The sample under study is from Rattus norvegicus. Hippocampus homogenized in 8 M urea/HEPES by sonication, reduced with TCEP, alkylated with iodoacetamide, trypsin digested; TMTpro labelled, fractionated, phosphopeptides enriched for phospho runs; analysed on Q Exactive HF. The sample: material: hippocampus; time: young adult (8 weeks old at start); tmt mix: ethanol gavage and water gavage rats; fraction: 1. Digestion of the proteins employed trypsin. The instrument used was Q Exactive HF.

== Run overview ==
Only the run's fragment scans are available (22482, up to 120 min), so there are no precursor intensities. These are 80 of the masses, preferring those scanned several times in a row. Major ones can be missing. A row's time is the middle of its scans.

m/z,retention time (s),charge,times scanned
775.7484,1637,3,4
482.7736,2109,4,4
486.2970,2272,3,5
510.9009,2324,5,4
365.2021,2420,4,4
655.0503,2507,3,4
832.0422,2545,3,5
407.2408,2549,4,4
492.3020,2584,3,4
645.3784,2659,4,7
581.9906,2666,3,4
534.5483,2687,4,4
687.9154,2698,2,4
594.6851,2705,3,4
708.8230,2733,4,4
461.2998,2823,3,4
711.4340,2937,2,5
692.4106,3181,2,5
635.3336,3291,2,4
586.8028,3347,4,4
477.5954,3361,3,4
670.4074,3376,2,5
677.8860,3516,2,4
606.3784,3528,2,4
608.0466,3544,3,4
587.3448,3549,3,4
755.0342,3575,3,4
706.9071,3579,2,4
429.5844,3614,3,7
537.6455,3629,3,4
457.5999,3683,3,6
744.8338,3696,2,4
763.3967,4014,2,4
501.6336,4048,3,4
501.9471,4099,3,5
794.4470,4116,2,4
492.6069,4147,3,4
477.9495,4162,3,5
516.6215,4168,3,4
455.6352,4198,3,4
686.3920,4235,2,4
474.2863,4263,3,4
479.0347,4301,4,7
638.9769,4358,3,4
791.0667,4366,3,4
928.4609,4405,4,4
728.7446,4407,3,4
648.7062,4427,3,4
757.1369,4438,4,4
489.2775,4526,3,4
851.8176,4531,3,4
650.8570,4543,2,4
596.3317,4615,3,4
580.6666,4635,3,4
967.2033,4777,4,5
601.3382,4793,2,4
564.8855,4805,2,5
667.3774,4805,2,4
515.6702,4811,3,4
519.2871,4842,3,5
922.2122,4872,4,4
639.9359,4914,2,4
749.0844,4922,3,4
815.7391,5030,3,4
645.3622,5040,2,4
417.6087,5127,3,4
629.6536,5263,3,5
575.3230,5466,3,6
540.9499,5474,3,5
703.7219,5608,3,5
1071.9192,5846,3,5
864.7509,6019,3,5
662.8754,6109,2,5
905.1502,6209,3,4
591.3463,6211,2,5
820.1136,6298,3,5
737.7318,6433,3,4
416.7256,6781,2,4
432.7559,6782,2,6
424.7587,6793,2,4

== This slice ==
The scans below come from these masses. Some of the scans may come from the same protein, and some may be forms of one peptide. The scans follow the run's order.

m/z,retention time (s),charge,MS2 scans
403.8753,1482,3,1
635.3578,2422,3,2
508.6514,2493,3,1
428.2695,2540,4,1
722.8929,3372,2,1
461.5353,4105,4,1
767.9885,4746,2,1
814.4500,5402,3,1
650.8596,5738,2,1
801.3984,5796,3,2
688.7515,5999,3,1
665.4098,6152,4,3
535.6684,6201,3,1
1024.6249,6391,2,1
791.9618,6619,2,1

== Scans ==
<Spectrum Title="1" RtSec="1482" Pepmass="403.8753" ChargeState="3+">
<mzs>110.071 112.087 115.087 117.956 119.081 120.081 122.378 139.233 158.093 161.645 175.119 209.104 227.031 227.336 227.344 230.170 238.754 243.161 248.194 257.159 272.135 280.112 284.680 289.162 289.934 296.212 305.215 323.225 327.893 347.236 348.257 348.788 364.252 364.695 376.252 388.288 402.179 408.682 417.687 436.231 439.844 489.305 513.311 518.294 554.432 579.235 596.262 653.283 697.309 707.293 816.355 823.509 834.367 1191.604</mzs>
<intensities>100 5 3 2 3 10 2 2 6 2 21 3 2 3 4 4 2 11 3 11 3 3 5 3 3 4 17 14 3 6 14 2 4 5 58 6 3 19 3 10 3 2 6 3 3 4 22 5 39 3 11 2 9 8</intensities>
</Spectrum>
Match: (tmtpro)-AHTC(cam)FNR [near certain, 99%]
From: HECT-type E3 ubiquitin transferase (Nedd4l, F1LRN8)
Peak annotations:
110.071,imm. H
112.087,imm. R-17
120.081,imm. F
158.093,y1-17
175.119,y1
257.159,b2^2+
272.135,y2-17
289.162,y2
305.215,tag ion
348.257,a1
376.252,b1
408.682,y6-18^2+
417.687,y6^2+
436.231,y3
513.311,b2
579.235,y4-17
596.262,y4
697.309,y5
816.355,y6-18
834.367,y6

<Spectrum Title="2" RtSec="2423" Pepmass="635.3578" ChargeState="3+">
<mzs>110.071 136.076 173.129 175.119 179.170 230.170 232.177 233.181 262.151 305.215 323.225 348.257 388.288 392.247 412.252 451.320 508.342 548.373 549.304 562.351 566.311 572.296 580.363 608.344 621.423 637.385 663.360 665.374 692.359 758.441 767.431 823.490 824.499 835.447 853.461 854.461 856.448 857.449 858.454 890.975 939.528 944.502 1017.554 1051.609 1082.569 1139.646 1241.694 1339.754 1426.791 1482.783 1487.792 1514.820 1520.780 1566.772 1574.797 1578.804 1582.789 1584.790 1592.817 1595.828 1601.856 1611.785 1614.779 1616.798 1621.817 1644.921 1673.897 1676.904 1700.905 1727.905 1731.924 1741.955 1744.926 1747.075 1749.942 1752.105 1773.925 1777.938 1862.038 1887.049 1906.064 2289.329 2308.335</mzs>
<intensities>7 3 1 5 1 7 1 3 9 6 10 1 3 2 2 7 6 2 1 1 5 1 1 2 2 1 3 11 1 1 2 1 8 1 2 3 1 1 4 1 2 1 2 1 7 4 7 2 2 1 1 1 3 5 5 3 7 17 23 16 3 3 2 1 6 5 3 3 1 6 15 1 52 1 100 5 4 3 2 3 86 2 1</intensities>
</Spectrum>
Match: (tmtpro)-SSSVTSIDK(tmtpro)ESR [very likely, 90%]
From: Syntaxin-binding protein 5 (Stxbp5, Q9WU70)
Peak annotations:
175.119,y1
262.151,y2
305.215,tag ion
392.247,b1
412.252,y4^2+
566.311,b3
637.385,a4
665.374,b4
823.490,y4
835.447,b6-18
853.461,b6
1051.609,y6

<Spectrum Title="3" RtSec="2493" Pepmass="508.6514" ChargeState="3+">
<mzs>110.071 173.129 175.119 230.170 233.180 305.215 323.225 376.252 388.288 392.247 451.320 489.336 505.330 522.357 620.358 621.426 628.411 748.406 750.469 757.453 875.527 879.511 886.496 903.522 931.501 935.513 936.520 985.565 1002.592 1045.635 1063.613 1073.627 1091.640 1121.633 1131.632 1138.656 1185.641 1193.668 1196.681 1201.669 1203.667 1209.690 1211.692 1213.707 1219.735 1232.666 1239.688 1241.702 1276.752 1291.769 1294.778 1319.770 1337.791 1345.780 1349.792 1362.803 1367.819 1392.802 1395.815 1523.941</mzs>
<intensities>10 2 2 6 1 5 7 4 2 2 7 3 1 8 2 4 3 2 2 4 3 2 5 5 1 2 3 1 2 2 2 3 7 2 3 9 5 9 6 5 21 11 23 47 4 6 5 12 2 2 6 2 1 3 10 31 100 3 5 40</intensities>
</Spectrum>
Match: (tmtpro)-AIREEVAK(tmtpro) [very likely, 90%]
From: RIKEN cDNA D430041D05 gene like (G2, A0A8I6GJS5)
Peak annotations:
305.215,tag ion
323.225,b3^2+
376.252,b1
451.320,y1
489.336,b2
505.330,y2-17
522.357,y2
621.426,y3
628.411,b3-17
750.469,y4
757.453,b4-17
875.527,a5
879.511,y5
886.496,b5-17
903.522,b5
985.565,b6-17
1002.592,b6
1045.635,a7
1073.627,b7
1523.941,precursor

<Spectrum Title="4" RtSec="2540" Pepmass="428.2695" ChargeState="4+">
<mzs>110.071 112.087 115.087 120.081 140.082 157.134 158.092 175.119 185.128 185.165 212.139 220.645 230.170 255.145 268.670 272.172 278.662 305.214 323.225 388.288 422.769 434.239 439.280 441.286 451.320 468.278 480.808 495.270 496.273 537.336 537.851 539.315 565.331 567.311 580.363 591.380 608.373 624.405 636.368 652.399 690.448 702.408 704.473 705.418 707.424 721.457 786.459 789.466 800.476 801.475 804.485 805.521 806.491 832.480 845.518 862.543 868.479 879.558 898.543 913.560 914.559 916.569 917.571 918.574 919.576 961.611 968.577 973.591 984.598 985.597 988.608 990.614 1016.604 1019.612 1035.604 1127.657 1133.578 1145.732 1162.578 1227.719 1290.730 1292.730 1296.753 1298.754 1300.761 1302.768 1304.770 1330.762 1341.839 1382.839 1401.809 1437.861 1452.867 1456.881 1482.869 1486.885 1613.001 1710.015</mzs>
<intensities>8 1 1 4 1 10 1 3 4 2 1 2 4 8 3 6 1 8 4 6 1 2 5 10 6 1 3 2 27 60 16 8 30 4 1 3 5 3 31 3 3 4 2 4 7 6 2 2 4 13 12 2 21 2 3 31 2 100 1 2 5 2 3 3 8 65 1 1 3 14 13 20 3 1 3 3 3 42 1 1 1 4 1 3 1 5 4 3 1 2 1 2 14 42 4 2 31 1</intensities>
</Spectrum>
Match: (tmtpro)-PYAIVGTK(tmtpro)PR [near certain, 99%]
From: NADH dehydrogenase [ubiquinone] 1 beta subcomplex subunit 6 (Ndufb6, A6IIR1)
Peak annotations:
112.087,imm. R-17
158.092,y1-17
175.119,y1
255.145,y2-17
272.172,y2
305.214,tag ion
422.769,y5-18^2+
537.336,a2
537.851,y7^2+
565.331,b2
591.380,int. GTK(tmtpro)
608.373,a3
636.368,b3
690.448,int. VGTK(tmtpro)
704.473,y3
805.521,y4
845.518,y5-17
862.543,y5
961.611,y6
1145.732,y8

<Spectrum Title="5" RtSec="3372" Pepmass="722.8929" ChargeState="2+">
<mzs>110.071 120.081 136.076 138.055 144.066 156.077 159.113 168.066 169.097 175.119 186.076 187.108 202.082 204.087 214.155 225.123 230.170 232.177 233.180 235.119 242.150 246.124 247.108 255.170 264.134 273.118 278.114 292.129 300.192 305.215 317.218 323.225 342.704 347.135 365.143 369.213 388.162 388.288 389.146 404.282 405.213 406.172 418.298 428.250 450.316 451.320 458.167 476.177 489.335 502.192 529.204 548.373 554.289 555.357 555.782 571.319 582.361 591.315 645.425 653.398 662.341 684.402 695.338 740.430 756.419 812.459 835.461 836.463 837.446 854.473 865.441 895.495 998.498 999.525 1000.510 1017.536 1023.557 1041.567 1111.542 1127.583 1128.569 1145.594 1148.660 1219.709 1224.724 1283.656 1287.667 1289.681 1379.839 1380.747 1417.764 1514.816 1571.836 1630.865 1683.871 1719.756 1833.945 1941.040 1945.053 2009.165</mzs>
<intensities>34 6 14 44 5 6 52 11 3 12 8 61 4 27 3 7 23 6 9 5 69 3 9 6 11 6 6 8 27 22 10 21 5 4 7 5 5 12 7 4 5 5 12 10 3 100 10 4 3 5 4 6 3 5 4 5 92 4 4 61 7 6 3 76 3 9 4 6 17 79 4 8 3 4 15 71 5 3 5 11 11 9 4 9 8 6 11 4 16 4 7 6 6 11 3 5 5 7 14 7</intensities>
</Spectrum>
Match: SVLQYNSAMK(tmtpro) [near certain, 99%]
From: Phosphatidylinositol 4-kinase alpha (Pi4ka, O08662)
Peak annotations:
136.076,imm. Y
159.113,a2
169.097,b2-18
187.108,b2
202.082,int. NS
214.155,int. LQ-28
242.150,int. LQ
264.134,int. QY-28
273.118,int. NSA
278.114,int. YN
292.129,int. QY
300.192,b3
305.215,tag ion
347.135,int. YNS-18
365.143,int. YNS
405.213,int. LQY
406.172,int. QYN
428.250,b4
451.320,y1
582.361,y2
591.315,b5
653.398,y3
740.430,y4
836.463,y5-18
837.446,y5-17
854.473,y5
999.525,y6-18
1000.510,y6-17
1017.536,y6
1127.583,y7-18
1128.569,y7-17
1145.594,y7

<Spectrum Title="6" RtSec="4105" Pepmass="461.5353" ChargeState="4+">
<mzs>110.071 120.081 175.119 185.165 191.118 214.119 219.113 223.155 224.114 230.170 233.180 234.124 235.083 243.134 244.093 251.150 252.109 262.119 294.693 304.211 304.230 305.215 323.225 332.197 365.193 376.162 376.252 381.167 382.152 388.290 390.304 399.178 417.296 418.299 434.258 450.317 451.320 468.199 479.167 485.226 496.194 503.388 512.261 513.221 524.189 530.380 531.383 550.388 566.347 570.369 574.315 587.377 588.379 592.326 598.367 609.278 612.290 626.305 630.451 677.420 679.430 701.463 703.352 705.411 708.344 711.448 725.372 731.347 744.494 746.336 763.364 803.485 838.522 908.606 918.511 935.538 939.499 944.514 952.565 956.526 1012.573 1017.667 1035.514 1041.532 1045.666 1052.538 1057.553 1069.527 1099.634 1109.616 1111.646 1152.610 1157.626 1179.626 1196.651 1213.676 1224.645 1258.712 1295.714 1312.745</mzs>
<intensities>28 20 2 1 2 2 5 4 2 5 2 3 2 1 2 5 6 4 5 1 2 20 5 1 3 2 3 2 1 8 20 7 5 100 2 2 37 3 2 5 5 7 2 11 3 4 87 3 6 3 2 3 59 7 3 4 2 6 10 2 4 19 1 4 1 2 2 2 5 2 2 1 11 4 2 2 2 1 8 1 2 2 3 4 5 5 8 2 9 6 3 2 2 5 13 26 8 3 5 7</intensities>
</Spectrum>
Match: (tmtpro)-LLVNFNHIHK(tmtpro) [near certain, 99%]
From: Phosphatidylinositol 4-kinase alpha (Pi4ka, O08662)
Peak annotations:
110.071,imm. H
120.081,imm. F
214.119,int. VN
223.155,int. HI-28
224.114,int. NH-28
234.124,int. NF-28
251.150,int. HI
252.109,int. NH
262.119,int. NF
294.693,y2^2+
305.215,tag ion
365.193,int. NHI
376.162,int. NFN
390.304,a1
399.178,int. FNH
418.299,b1
451.320,y1
503.388,a2
512.261,int. FNHI
513.221,int. NFNH
531.383,b2
570.369,y2-18
588.379,y2
630.451,b3
701.463,y3
744.494,b4
838.522,y4
935.538,y5-17
952.565,y5
1099.634,y6
1196.651,y7-17
1213.676,y7
1295.714,y8-17
1312.745,y8

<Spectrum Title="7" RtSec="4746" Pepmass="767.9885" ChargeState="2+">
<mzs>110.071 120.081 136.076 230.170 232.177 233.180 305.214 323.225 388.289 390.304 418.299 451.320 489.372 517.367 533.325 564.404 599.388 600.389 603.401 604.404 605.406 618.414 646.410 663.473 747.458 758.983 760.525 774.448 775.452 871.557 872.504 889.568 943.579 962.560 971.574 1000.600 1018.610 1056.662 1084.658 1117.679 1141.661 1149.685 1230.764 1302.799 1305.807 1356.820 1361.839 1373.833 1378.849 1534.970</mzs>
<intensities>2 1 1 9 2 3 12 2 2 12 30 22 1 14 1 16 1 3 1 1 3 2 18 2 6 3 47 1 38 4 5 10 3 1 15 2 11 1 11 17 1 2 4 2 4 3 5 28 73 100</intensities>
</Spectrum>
Match: (tmtpro)-IVEEPVLK(tmtpro) [near certain, 99%]
From: Phosphatidylinositol 4-kinase alpha (Pi4ka, O08662)
Peak annotations:
305.214,tag ion
390.304,a1
418.299,b1
451.320,y1
489.372,a2
517.367,b2
564.404,y2
618.414,a3
646.410,b3
663.473,y3
747.458,a4
758.983,precursor-18^2+
760.525,y4
775.452,b4
871.557,y5-18
872.504,b5
889.568,y5
943.579,a6
971.574,b6
1000.600,y6-18
1018.610,y6
1056.662,a7
1084.658,b7
1117.679,y7
1534.970,precursor

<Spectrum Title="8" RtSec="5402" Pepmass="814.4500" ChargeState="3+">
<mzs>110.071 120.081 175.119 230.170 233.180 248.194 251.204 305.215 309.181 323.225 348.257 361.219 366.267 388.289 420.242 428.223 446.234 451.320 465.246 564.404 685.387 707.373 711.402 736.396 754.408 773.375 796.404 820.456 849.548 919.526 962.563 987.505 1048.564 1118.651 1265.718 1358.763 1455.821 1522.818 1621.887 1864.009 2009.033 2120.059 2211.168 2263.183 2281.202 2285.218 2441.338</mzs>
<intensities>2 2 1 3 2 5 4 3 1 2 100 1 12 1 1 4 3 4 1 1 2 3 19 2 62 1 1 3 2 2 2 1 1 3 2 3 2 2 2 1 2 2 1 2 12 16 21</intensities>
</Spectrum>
Match: (tmtpro)-C(cam)LELVEQFGPDELRK(tmtpro) [very likely, 90%]
From: FAST kinase domain-containing protein 4 (Tbrg4, Q5M9G9)
Peak annotations:
120.081,imm. F
305.215,tag ion
451.320,y1
465.246,b1
707.373,b3
820.456,b4
849.548,y4
919.526,b5
987.505,b14-17^2+
1048.564,b6
1118.651,y7
1265.718,y8
1522.818,y10
1621.887,y11
1864.009,y13
2441.338,precursor

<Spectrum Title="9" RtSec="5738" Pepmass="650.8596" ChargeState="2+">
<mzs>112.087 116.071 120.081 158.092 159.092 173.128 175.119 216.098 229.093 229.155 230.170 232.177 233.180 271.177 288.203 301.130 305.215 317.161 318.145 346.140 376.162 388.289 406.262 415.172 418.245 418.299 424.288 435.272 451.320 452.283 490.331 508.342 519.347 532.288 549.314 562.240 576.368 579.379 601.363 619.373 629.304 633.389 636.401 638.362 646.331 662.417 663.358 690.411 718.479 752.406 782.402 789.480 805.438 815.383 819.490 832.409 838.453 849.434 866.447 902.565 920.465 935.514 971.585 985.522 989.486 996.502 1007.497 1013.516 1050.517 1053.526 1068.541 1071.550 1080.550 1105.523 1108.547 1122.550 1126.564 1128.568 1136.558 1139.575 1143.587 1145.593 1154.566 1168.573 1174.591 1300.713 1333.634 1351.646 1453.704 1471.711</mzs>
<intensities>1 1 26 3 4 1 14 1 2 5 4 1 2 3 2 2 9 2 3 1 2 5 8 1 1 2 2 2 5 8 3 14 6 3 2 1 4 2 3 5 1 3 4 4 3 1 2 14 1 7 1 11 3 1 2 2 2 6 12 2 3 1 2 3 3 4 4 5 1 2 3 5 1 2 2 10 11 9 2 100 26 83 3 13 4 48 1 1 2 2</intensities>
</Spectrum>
Match: (tmtpro)-FWNNFLR [near certain, 99%]
From: NADH dehydrogenase [ubiquinone] 1 beta subcomplex subunit 6 (Ndufb6, A6IIR1)
Peak annotations:
112.087,imm. R-17
120.081,imm. F
158.092,y1-17
159.092,imm. W
175.119,y1
271.177,y2-17
288.203,y2
305.215,tag ion
418.245,y3-17
424.288,a1
435.272,y3
452.283,b1
532.288,y4-17
549.314,y4
638.362,b2
646.331,y5-17
663.358,y5
752.406,b3
832.409,y6-17
838.453,a4
849.434,y6
866.447,b4
985.522,a5
1013.516,b5
1300.713,precursor

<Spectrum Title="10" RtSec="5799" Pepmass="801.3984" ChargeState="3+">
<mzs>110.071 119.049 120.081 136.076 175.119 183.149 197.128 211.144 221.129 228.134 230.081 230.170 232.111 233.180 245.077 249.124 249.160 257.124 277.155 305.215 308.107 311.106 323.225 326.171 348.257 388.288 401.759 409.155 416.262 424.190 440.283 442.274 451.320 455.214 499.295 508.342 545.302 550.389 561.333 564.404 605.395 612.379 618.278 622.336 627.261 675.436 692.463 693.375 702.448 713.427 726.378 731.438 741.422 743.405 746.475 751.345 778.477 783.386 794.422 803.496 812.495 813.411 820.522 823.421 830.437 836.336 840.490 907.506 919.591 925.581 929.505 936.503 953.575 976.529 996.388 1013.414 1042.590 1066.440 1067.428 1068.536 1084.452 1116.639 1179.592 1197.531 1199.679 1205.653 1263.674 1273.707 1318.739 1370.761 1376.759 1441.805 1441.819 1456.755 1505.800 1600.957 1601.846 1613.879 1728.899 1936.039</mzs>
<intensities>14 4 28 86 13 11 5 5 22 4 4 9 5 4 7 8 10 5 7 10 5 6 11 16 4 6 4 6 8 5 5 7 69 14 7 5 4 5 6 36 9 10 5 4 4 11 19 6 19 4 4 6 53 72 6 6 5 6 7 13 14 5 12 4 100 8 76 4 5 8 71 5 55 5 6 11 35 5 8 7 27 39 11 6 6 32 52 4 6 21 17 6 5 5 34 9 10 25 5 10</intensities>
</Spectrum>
Match: TFC(cam)FANSGQALYLVSPTEIQR [near certain, 99%]
From: Syntaxin-binding protein 5 (Stxbp5, Q9WU70)
Peak annotations:
120.081,imm. F
136.076,imm. Y
175.119,y1
221.129,a2
249.124,b2
257.124,int. GQA
409.155,b3
416.262,y3
545.302,y4
627.261,b5
726.378,y6-17
743.405,y6
813.411,y7-17
830.437,y7
929.505,y8
996.388,b9-17
1013.414,b9
1042.590,y9
1066.440,b10-18
1067.428,b10-17
1068.536,y19-18^2+
1084.452,b10
1197.531,b11
1205.653,y10
1318.739,y11

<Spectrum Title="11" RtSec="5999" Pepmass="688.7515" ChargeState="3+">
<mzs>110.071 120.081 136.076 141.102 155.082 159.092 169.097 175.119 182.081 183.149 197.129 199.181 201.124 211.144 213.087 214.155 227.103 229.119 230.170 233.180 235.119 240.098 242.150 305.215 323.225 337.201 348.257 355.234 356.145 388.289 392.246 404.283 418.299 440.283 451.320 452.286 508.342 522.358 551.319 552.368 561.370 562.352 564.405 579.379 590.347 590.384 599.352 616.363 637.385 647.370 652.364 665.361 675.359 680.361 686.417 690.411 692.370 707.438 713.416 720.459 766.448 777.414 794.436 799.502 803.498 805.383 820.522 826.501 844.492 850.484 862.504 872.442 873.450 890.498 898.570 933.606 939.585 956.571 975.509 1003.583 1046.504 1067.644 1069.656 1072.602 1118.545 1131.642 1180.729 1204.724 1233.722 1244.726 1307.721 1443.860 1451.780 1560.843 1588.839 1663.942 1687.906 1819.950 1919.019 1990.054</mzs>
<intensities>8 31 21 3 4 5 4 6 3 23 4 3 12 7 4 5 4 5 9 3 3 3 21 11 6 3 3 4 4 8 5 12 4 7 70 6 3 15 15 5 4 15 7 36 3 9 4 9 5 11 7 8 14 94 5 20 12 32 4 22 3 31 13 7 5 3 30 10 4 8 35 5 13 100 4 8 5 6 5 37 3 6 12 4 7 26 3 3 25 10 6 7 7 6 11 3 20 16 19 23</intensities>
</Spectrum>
Match: (tmtpro)-VM(ox)EPILQILQQK(tmtpro) [near certain, 99%]
From: Phosphatidylinositol 4-kinase alpha (Pi4ka, O08662)
Peak annotations:
183.149,int. PI-28
211.144,int. PI
214.155,int. LQ-28
227.103,int. EP
242.150,int. LQ
305.215,tag ion
355.234,int. ILQ
404.283,b1
451.320,y1
452.286,int. PILQ
551.319,b2
561.370,y2-18
562.352,y2-17
579.379,y2
616.363,b3-64
652.364,a3
680.361,b3
690.411,y3-17
707.438,y3
713.416,b4-64
777.414,b4
803.498,y4-17
820.522,y4
826.501,b5-64
862.504,a5
890.498,b5
933.606,y5
939.585,b6-64
1003.583,b6
1067.644,b7-64
1131.642,b7
1180.729,b8-64
1244.726,b8

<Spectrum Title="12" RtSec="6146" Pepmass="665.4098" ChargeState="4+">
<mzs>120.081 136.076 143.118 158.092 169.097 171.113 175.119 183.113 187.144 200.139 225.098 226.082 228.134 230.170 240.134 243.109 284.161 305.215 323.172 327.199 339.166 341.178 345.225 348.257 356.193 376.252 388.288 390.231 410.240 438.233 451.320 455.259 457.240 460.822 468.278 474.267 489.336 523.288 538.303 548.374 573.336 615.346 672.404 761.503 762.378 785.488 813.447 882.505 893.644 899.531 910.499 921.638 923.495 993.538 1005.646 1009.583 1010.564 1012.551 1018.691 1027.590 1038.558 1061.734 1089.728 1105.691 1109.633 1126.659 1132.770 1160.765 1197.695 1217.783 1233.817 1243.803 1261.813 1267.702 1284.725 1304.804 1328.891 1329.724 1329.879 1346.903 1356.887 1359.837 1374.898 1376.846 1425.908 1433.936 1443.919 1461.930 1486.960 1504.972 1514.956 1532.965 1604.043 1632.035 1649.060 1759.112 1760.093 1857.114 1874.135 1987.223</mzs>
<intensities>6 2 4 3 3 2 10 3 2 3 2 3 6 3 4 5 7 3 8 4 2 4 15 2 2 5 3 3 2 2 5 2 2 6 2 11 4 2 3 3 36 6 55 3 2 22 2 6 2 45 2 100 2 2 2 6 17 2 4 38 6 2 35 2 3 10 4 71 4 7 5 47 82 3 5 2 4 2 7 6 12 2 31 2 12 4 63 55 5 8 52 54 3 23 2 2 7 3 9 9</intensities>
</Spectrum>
Match: (tmtpro)-ALK(tmtpro)PAATLSAVQNLVVEGLR [near certain, 99%]
From: AMSH-like protease (Stambpl1, M0RA63)
Peak annotations:
143.118,int. AV-28
158.092,y1-17
169.097,int. PA
171.113,int. AV
175.119,y1
200.139,int. VQ-28
228.134,int. VQ
240.134,int. PAA
243.109,int. QN
305.215,tag ion
345.225,y3
348.257,a1
356.193,int. QNL
376.252,b1
455.259,int. VQNL
457.240,y4-17
474.267,y4
489.336,b2
573.336,y5
672.404,y6
785.488,y7
882.505,y8-17
893.644,a3
899.531,y8
921.638,b3
1009.583,y9-18
1010.564,y9-17
1018.691,b4
1027.590,y9
1061.734,a5
1089.728,b5
1109.633,y10-17
1126.659,y10
1132.770,a6
1160.765,b6
1197.695,y11
1233.817,a7
1243.803,b7-18
1261.813,b7
1267.702,y12-17
1284.725,y12
1346.903,a8
1356.887,b8-18
1374.898,b8
1433.936,a9
1443.919,b9-18
1461.930,b9
1504.972,a10
1514.956,b10-18
1532.965,b10
1604.043,a11
1632.035,b11
1760.093,b12
1857.114,b13-17
1874.135,b13
1987.223,b14

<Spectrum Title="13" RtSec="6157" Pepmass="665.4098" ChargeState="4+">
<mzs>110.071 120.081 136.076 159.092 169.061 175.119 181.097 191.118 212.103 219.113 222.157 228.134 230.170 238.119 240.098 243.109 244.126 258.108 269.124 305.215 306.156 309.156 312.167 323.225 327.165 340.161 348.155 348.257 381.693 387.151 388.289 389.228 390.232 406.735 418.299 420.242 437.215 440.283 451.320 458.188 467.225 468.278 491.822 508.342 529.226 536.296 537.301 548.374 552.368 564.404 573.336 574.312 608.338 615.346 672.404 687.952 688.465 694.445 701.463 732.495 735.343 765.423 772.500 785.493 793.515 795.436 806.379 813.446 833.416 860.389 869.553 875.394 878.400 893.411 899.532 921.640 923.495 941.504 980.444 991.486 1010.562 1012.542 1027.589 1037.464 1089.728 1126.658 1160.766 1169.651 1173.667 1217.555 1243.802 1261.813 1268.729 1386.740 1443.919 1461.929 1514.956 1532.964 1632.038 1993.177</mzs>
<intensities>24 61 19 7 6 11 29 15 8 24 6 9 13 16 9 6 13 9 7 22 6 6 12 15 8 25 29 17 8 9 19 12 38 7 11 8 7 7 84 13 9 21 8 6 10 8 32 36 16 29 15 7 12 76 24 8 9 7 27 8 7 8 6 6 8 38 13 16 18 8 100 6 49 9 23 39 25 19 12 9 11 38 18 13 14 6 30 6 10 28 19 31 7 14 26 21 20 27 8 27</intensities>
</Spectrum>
Same precursor as scan 12 and at about the same time. The peaks in common include that scan's b11, y1, y5, y6, y7, y8, y9 and y10.
Match: (tmtpro)-ALK(tmtpro)PAATLSAVQNLVVEGLR [near certain, 98%]
From: AMSH-like protease (Stambpl1, M0RA63)
Peak annotations:
175.119,y1
305.215,tag ion
348.257,a1
573.336,y5
672.404,y6
687.952,b8^2+
785.493,y7
899.532,y8
921.640,b3
1010.562,y9-17
1027.589,y9
1089.728,b5
1126.658,y10
1160.766,b6
1243.802,b7-18
1261.813,b7
1443.919,b9-18
1461.929,b9
1514.956,b10-18
1532.964,b10
1632.038,b11

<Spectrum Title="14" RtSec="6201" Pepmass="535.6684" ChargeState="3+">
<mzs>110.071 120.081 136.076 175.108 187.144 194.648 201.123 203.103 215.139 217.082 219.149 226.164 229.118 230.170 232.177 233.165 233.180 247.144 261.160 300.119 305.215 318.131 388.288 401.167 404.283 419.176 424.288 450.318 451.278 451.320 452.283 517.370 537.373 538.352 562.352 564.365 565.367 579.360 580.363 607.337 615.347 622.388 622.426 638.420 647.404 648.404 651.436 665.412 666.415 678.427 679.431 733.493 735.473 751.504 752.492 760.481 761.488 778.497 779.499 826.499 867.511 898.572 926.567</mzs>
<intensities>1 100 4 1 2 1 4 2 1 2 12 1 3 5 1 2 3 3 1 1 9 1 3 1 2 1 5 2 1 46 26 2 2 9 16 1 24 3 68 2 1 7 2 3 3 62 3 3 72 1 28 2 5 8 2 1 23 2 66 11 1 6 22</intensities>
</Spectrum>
Match: (tmtpro)-FITLFVEK(tmtpro) [near certain, 99%]
From: AMSH-like protease (Stambpl1, M0RA63)
Peak annotations:
120.081,imm. F
187.144,int. IT-28
201.123,int. VE-28
215.139,int. IT
219.149,int. FV-28
226.164,y1^2+
229.118,int. VE
233.165,int. LF-28
247.144,int. FV
261.160,int. LF
305.215,tag ion
424.288,a1
451.320,y1
452.283,b1
537.373,a2
562.352,y2-18
565.367,b2
580.363,y2
638.420,a3
648.404,b3-18
666.415,b3
679.431,y3
751.504,a4
761.488,b4-18
779.499,b4
826.499,y4
898.572,a5
926.567,b5

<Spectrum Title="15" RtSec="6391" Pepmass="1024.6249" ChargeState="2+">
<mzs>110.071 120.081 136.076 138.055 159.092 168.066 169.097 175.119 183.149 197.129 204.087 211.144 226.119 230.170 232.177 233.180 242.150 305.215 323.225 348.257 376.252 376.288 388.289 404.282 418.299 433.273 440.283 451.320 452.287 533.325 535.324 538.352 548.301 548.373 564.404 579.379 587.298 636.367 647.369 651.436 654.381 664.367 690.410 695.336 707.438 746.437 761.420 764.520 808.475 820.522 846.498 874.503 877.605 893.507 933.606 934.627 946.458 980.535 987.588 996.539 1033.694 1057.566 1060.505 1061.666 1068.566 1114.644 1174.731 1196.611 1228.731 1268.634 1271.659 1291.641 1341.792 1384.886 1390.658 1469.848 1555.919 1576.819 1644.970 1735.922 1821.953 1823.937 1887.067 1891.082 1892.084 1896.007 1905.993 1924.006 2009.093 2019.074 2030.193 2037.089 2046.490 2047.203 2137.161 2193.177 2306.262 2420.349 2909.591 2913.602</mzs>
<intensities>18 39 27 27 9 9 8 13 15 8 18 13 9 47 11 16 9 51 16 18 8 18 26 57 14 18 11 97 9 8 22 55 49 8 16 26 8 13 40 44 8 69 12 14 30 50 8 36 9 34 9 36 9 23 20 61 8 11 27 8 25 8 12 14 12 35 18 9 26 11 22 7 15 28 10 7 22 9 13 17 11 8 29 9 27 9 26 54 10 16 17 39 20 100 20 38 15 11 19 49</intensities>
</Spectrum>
Relative to scan 11, the neutral mass is about 16.00 Da lighter. Recurring here: that scan's b1, y1, y2, y3, y4 and y5. Shifted by that mass: that scan's b2 to 535.324, b3 to 664.367, b4 to 761.420, b5 to 874.503, b6 to 987.588.
Match: (tmtpro)-VMEPILQILQQK(tmtpro) [near certain, 99%]
From: Phosphatidylinositol 4-kinase alpha (Pi4ka, O08662)
Peak annotations:
305.215,tag ion
376.288,a1
404.282,b1
451.320,y1
452.287,int. PILQ
535.324,b2
579.379,y2
636.367,a3
664.367,b3
690.410,y3-17
707.438,y3
761.420,b4
820.522,y4
874.503,b5
933.606,y5
987.588,b6
1061.666,y6
1228.731,b8
1384.886,y9
1644.970,y11

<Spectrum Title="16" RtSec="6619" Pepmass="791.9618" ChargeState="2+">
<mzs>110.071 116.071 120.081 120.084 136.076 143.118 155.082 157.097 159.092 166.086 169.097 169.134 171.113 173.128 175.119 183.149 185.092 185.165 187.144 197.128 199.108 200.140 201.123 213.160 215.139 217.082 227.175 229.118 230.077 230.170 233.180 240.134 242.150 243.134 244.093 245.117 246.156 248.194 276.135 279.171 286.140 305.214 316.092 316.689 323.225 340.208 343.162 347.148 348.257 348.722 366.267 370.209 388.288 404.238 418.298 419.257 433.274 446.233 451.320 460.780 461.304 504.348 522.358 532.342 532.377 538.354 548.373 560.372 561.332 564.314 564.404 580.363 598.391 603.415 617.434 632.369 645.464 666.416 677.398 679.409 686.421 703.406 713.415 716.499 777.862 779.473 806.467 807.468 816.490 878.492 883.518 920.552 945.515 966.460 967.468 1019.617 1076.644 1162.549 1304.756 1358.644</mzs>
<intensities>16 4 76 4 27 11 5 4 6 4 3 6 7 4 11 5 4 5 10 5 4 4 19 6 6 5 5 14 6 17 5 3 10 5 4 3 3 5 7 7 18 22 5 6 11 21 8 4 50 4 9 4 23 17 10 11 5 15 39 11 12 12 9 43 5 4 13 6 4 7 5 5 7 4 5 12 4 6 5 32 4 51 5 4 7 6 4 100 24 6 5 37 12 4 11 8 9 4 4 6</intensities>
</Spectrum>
Match: (tmtpro)-NIFQLVGLDLF [near certain, 99%]
From: Phosphatidylinositol 4-kinase alpha (Pi4ka, O08662)
Peak annotations:
120.081,imm. F
166.086,y1
279.171,y2
286.140,int. GLD
305.214,tag ion
419.257,b1
504.348,a2
532.342,b2
679.409,b3
779.473,a4
807.468,b4
920.552,b5
1019.617,b6
1076.644,b7
1304.756,b9

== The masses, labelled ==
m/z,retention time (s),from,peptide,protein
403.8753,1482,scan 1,(tmtpro)-AHTC(cam)FNR,Nedd4l
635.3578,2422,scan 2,(tmtpro)-SSSVTSIDK(tmtpro)ESR,Stxbp5
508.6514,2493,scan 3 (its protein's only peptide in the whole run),(tmtpro)-AIREEVAK(tmtpro),RIKEN cDNA D430041D05 gene like (A0A8I6GJS5) (rests on one peptide)
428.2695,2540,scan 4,(tmtpro)-PYAIVGTK(tmtpro)PR,Ndufb6
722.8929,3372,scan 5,SVLQYNSAMK(tmtpro),Pi4ka
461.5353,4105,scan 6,(tmtpro)-LLVNFNHIHK(tmtpro),Pi4ka
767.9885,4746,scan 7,(tmtpro)-IVEEPVLK(tmtpro),Pi4ka
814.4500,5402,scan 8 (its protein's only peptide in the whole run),(tmtpro)-C(cam)LELVEQFGPDELRK(tmtpro),Tbrg4 (rests on one peptide)
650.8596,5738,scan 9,(tmtpro)-FWNNFLR,Ndufb6
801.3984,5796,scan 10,TFC(cam)FANSGQALYLVSPTEIQR,Stxbp5
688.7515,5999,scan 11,(tmtpro)-VM(ox)EPILQILQQK(tmtpro),Pi4ka
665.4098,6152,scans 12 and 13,(tmtpro)-ALK(tmtpro)PAATLSAVQNLVVEGLR,Stambpl1
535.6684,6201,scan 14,(tmtpro)-FITLFVEK(tmtpro),Stambpl1
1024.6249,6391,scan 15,(tmtpro)-VMEPILQILQQK(tmtpro),Pi4ka
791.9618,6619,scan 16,(tmtpro)-NIFQLVGLDLF,Pi4ka

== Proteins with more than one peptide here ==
- Scans 2 and 10: 2 peptides of Syntaxin-binding protein 5 (Stxbp5, Q9WU70). These scans cover residues 781-792 and 996-1016 of its 1152 residues.
- Scans 4 and 9: 2 peptides of NADH dehydrogenase [ubiquinone] 1 beta subcomplex subunit 6 (Ndufb6, A6IIR1). These scans cover residues 46-52 and 94-103 of its 128 residues.
- Scans 5, 6, 7, 11, 15 and 16: 5 peptides of Phosphatidylinositol 4-kinase alpha (Pi4ka, O08662). These scans cover residues 333-340, 627-638, 837-846, 965-974 and 1864-1874 of its 2096 residues.
- Scans 12, 13 and 14: 2 peptides of AMSH-like protease (Stambpl1, M0RA63). These scans cover residues 94-101 and 261-280 of its 449 residues.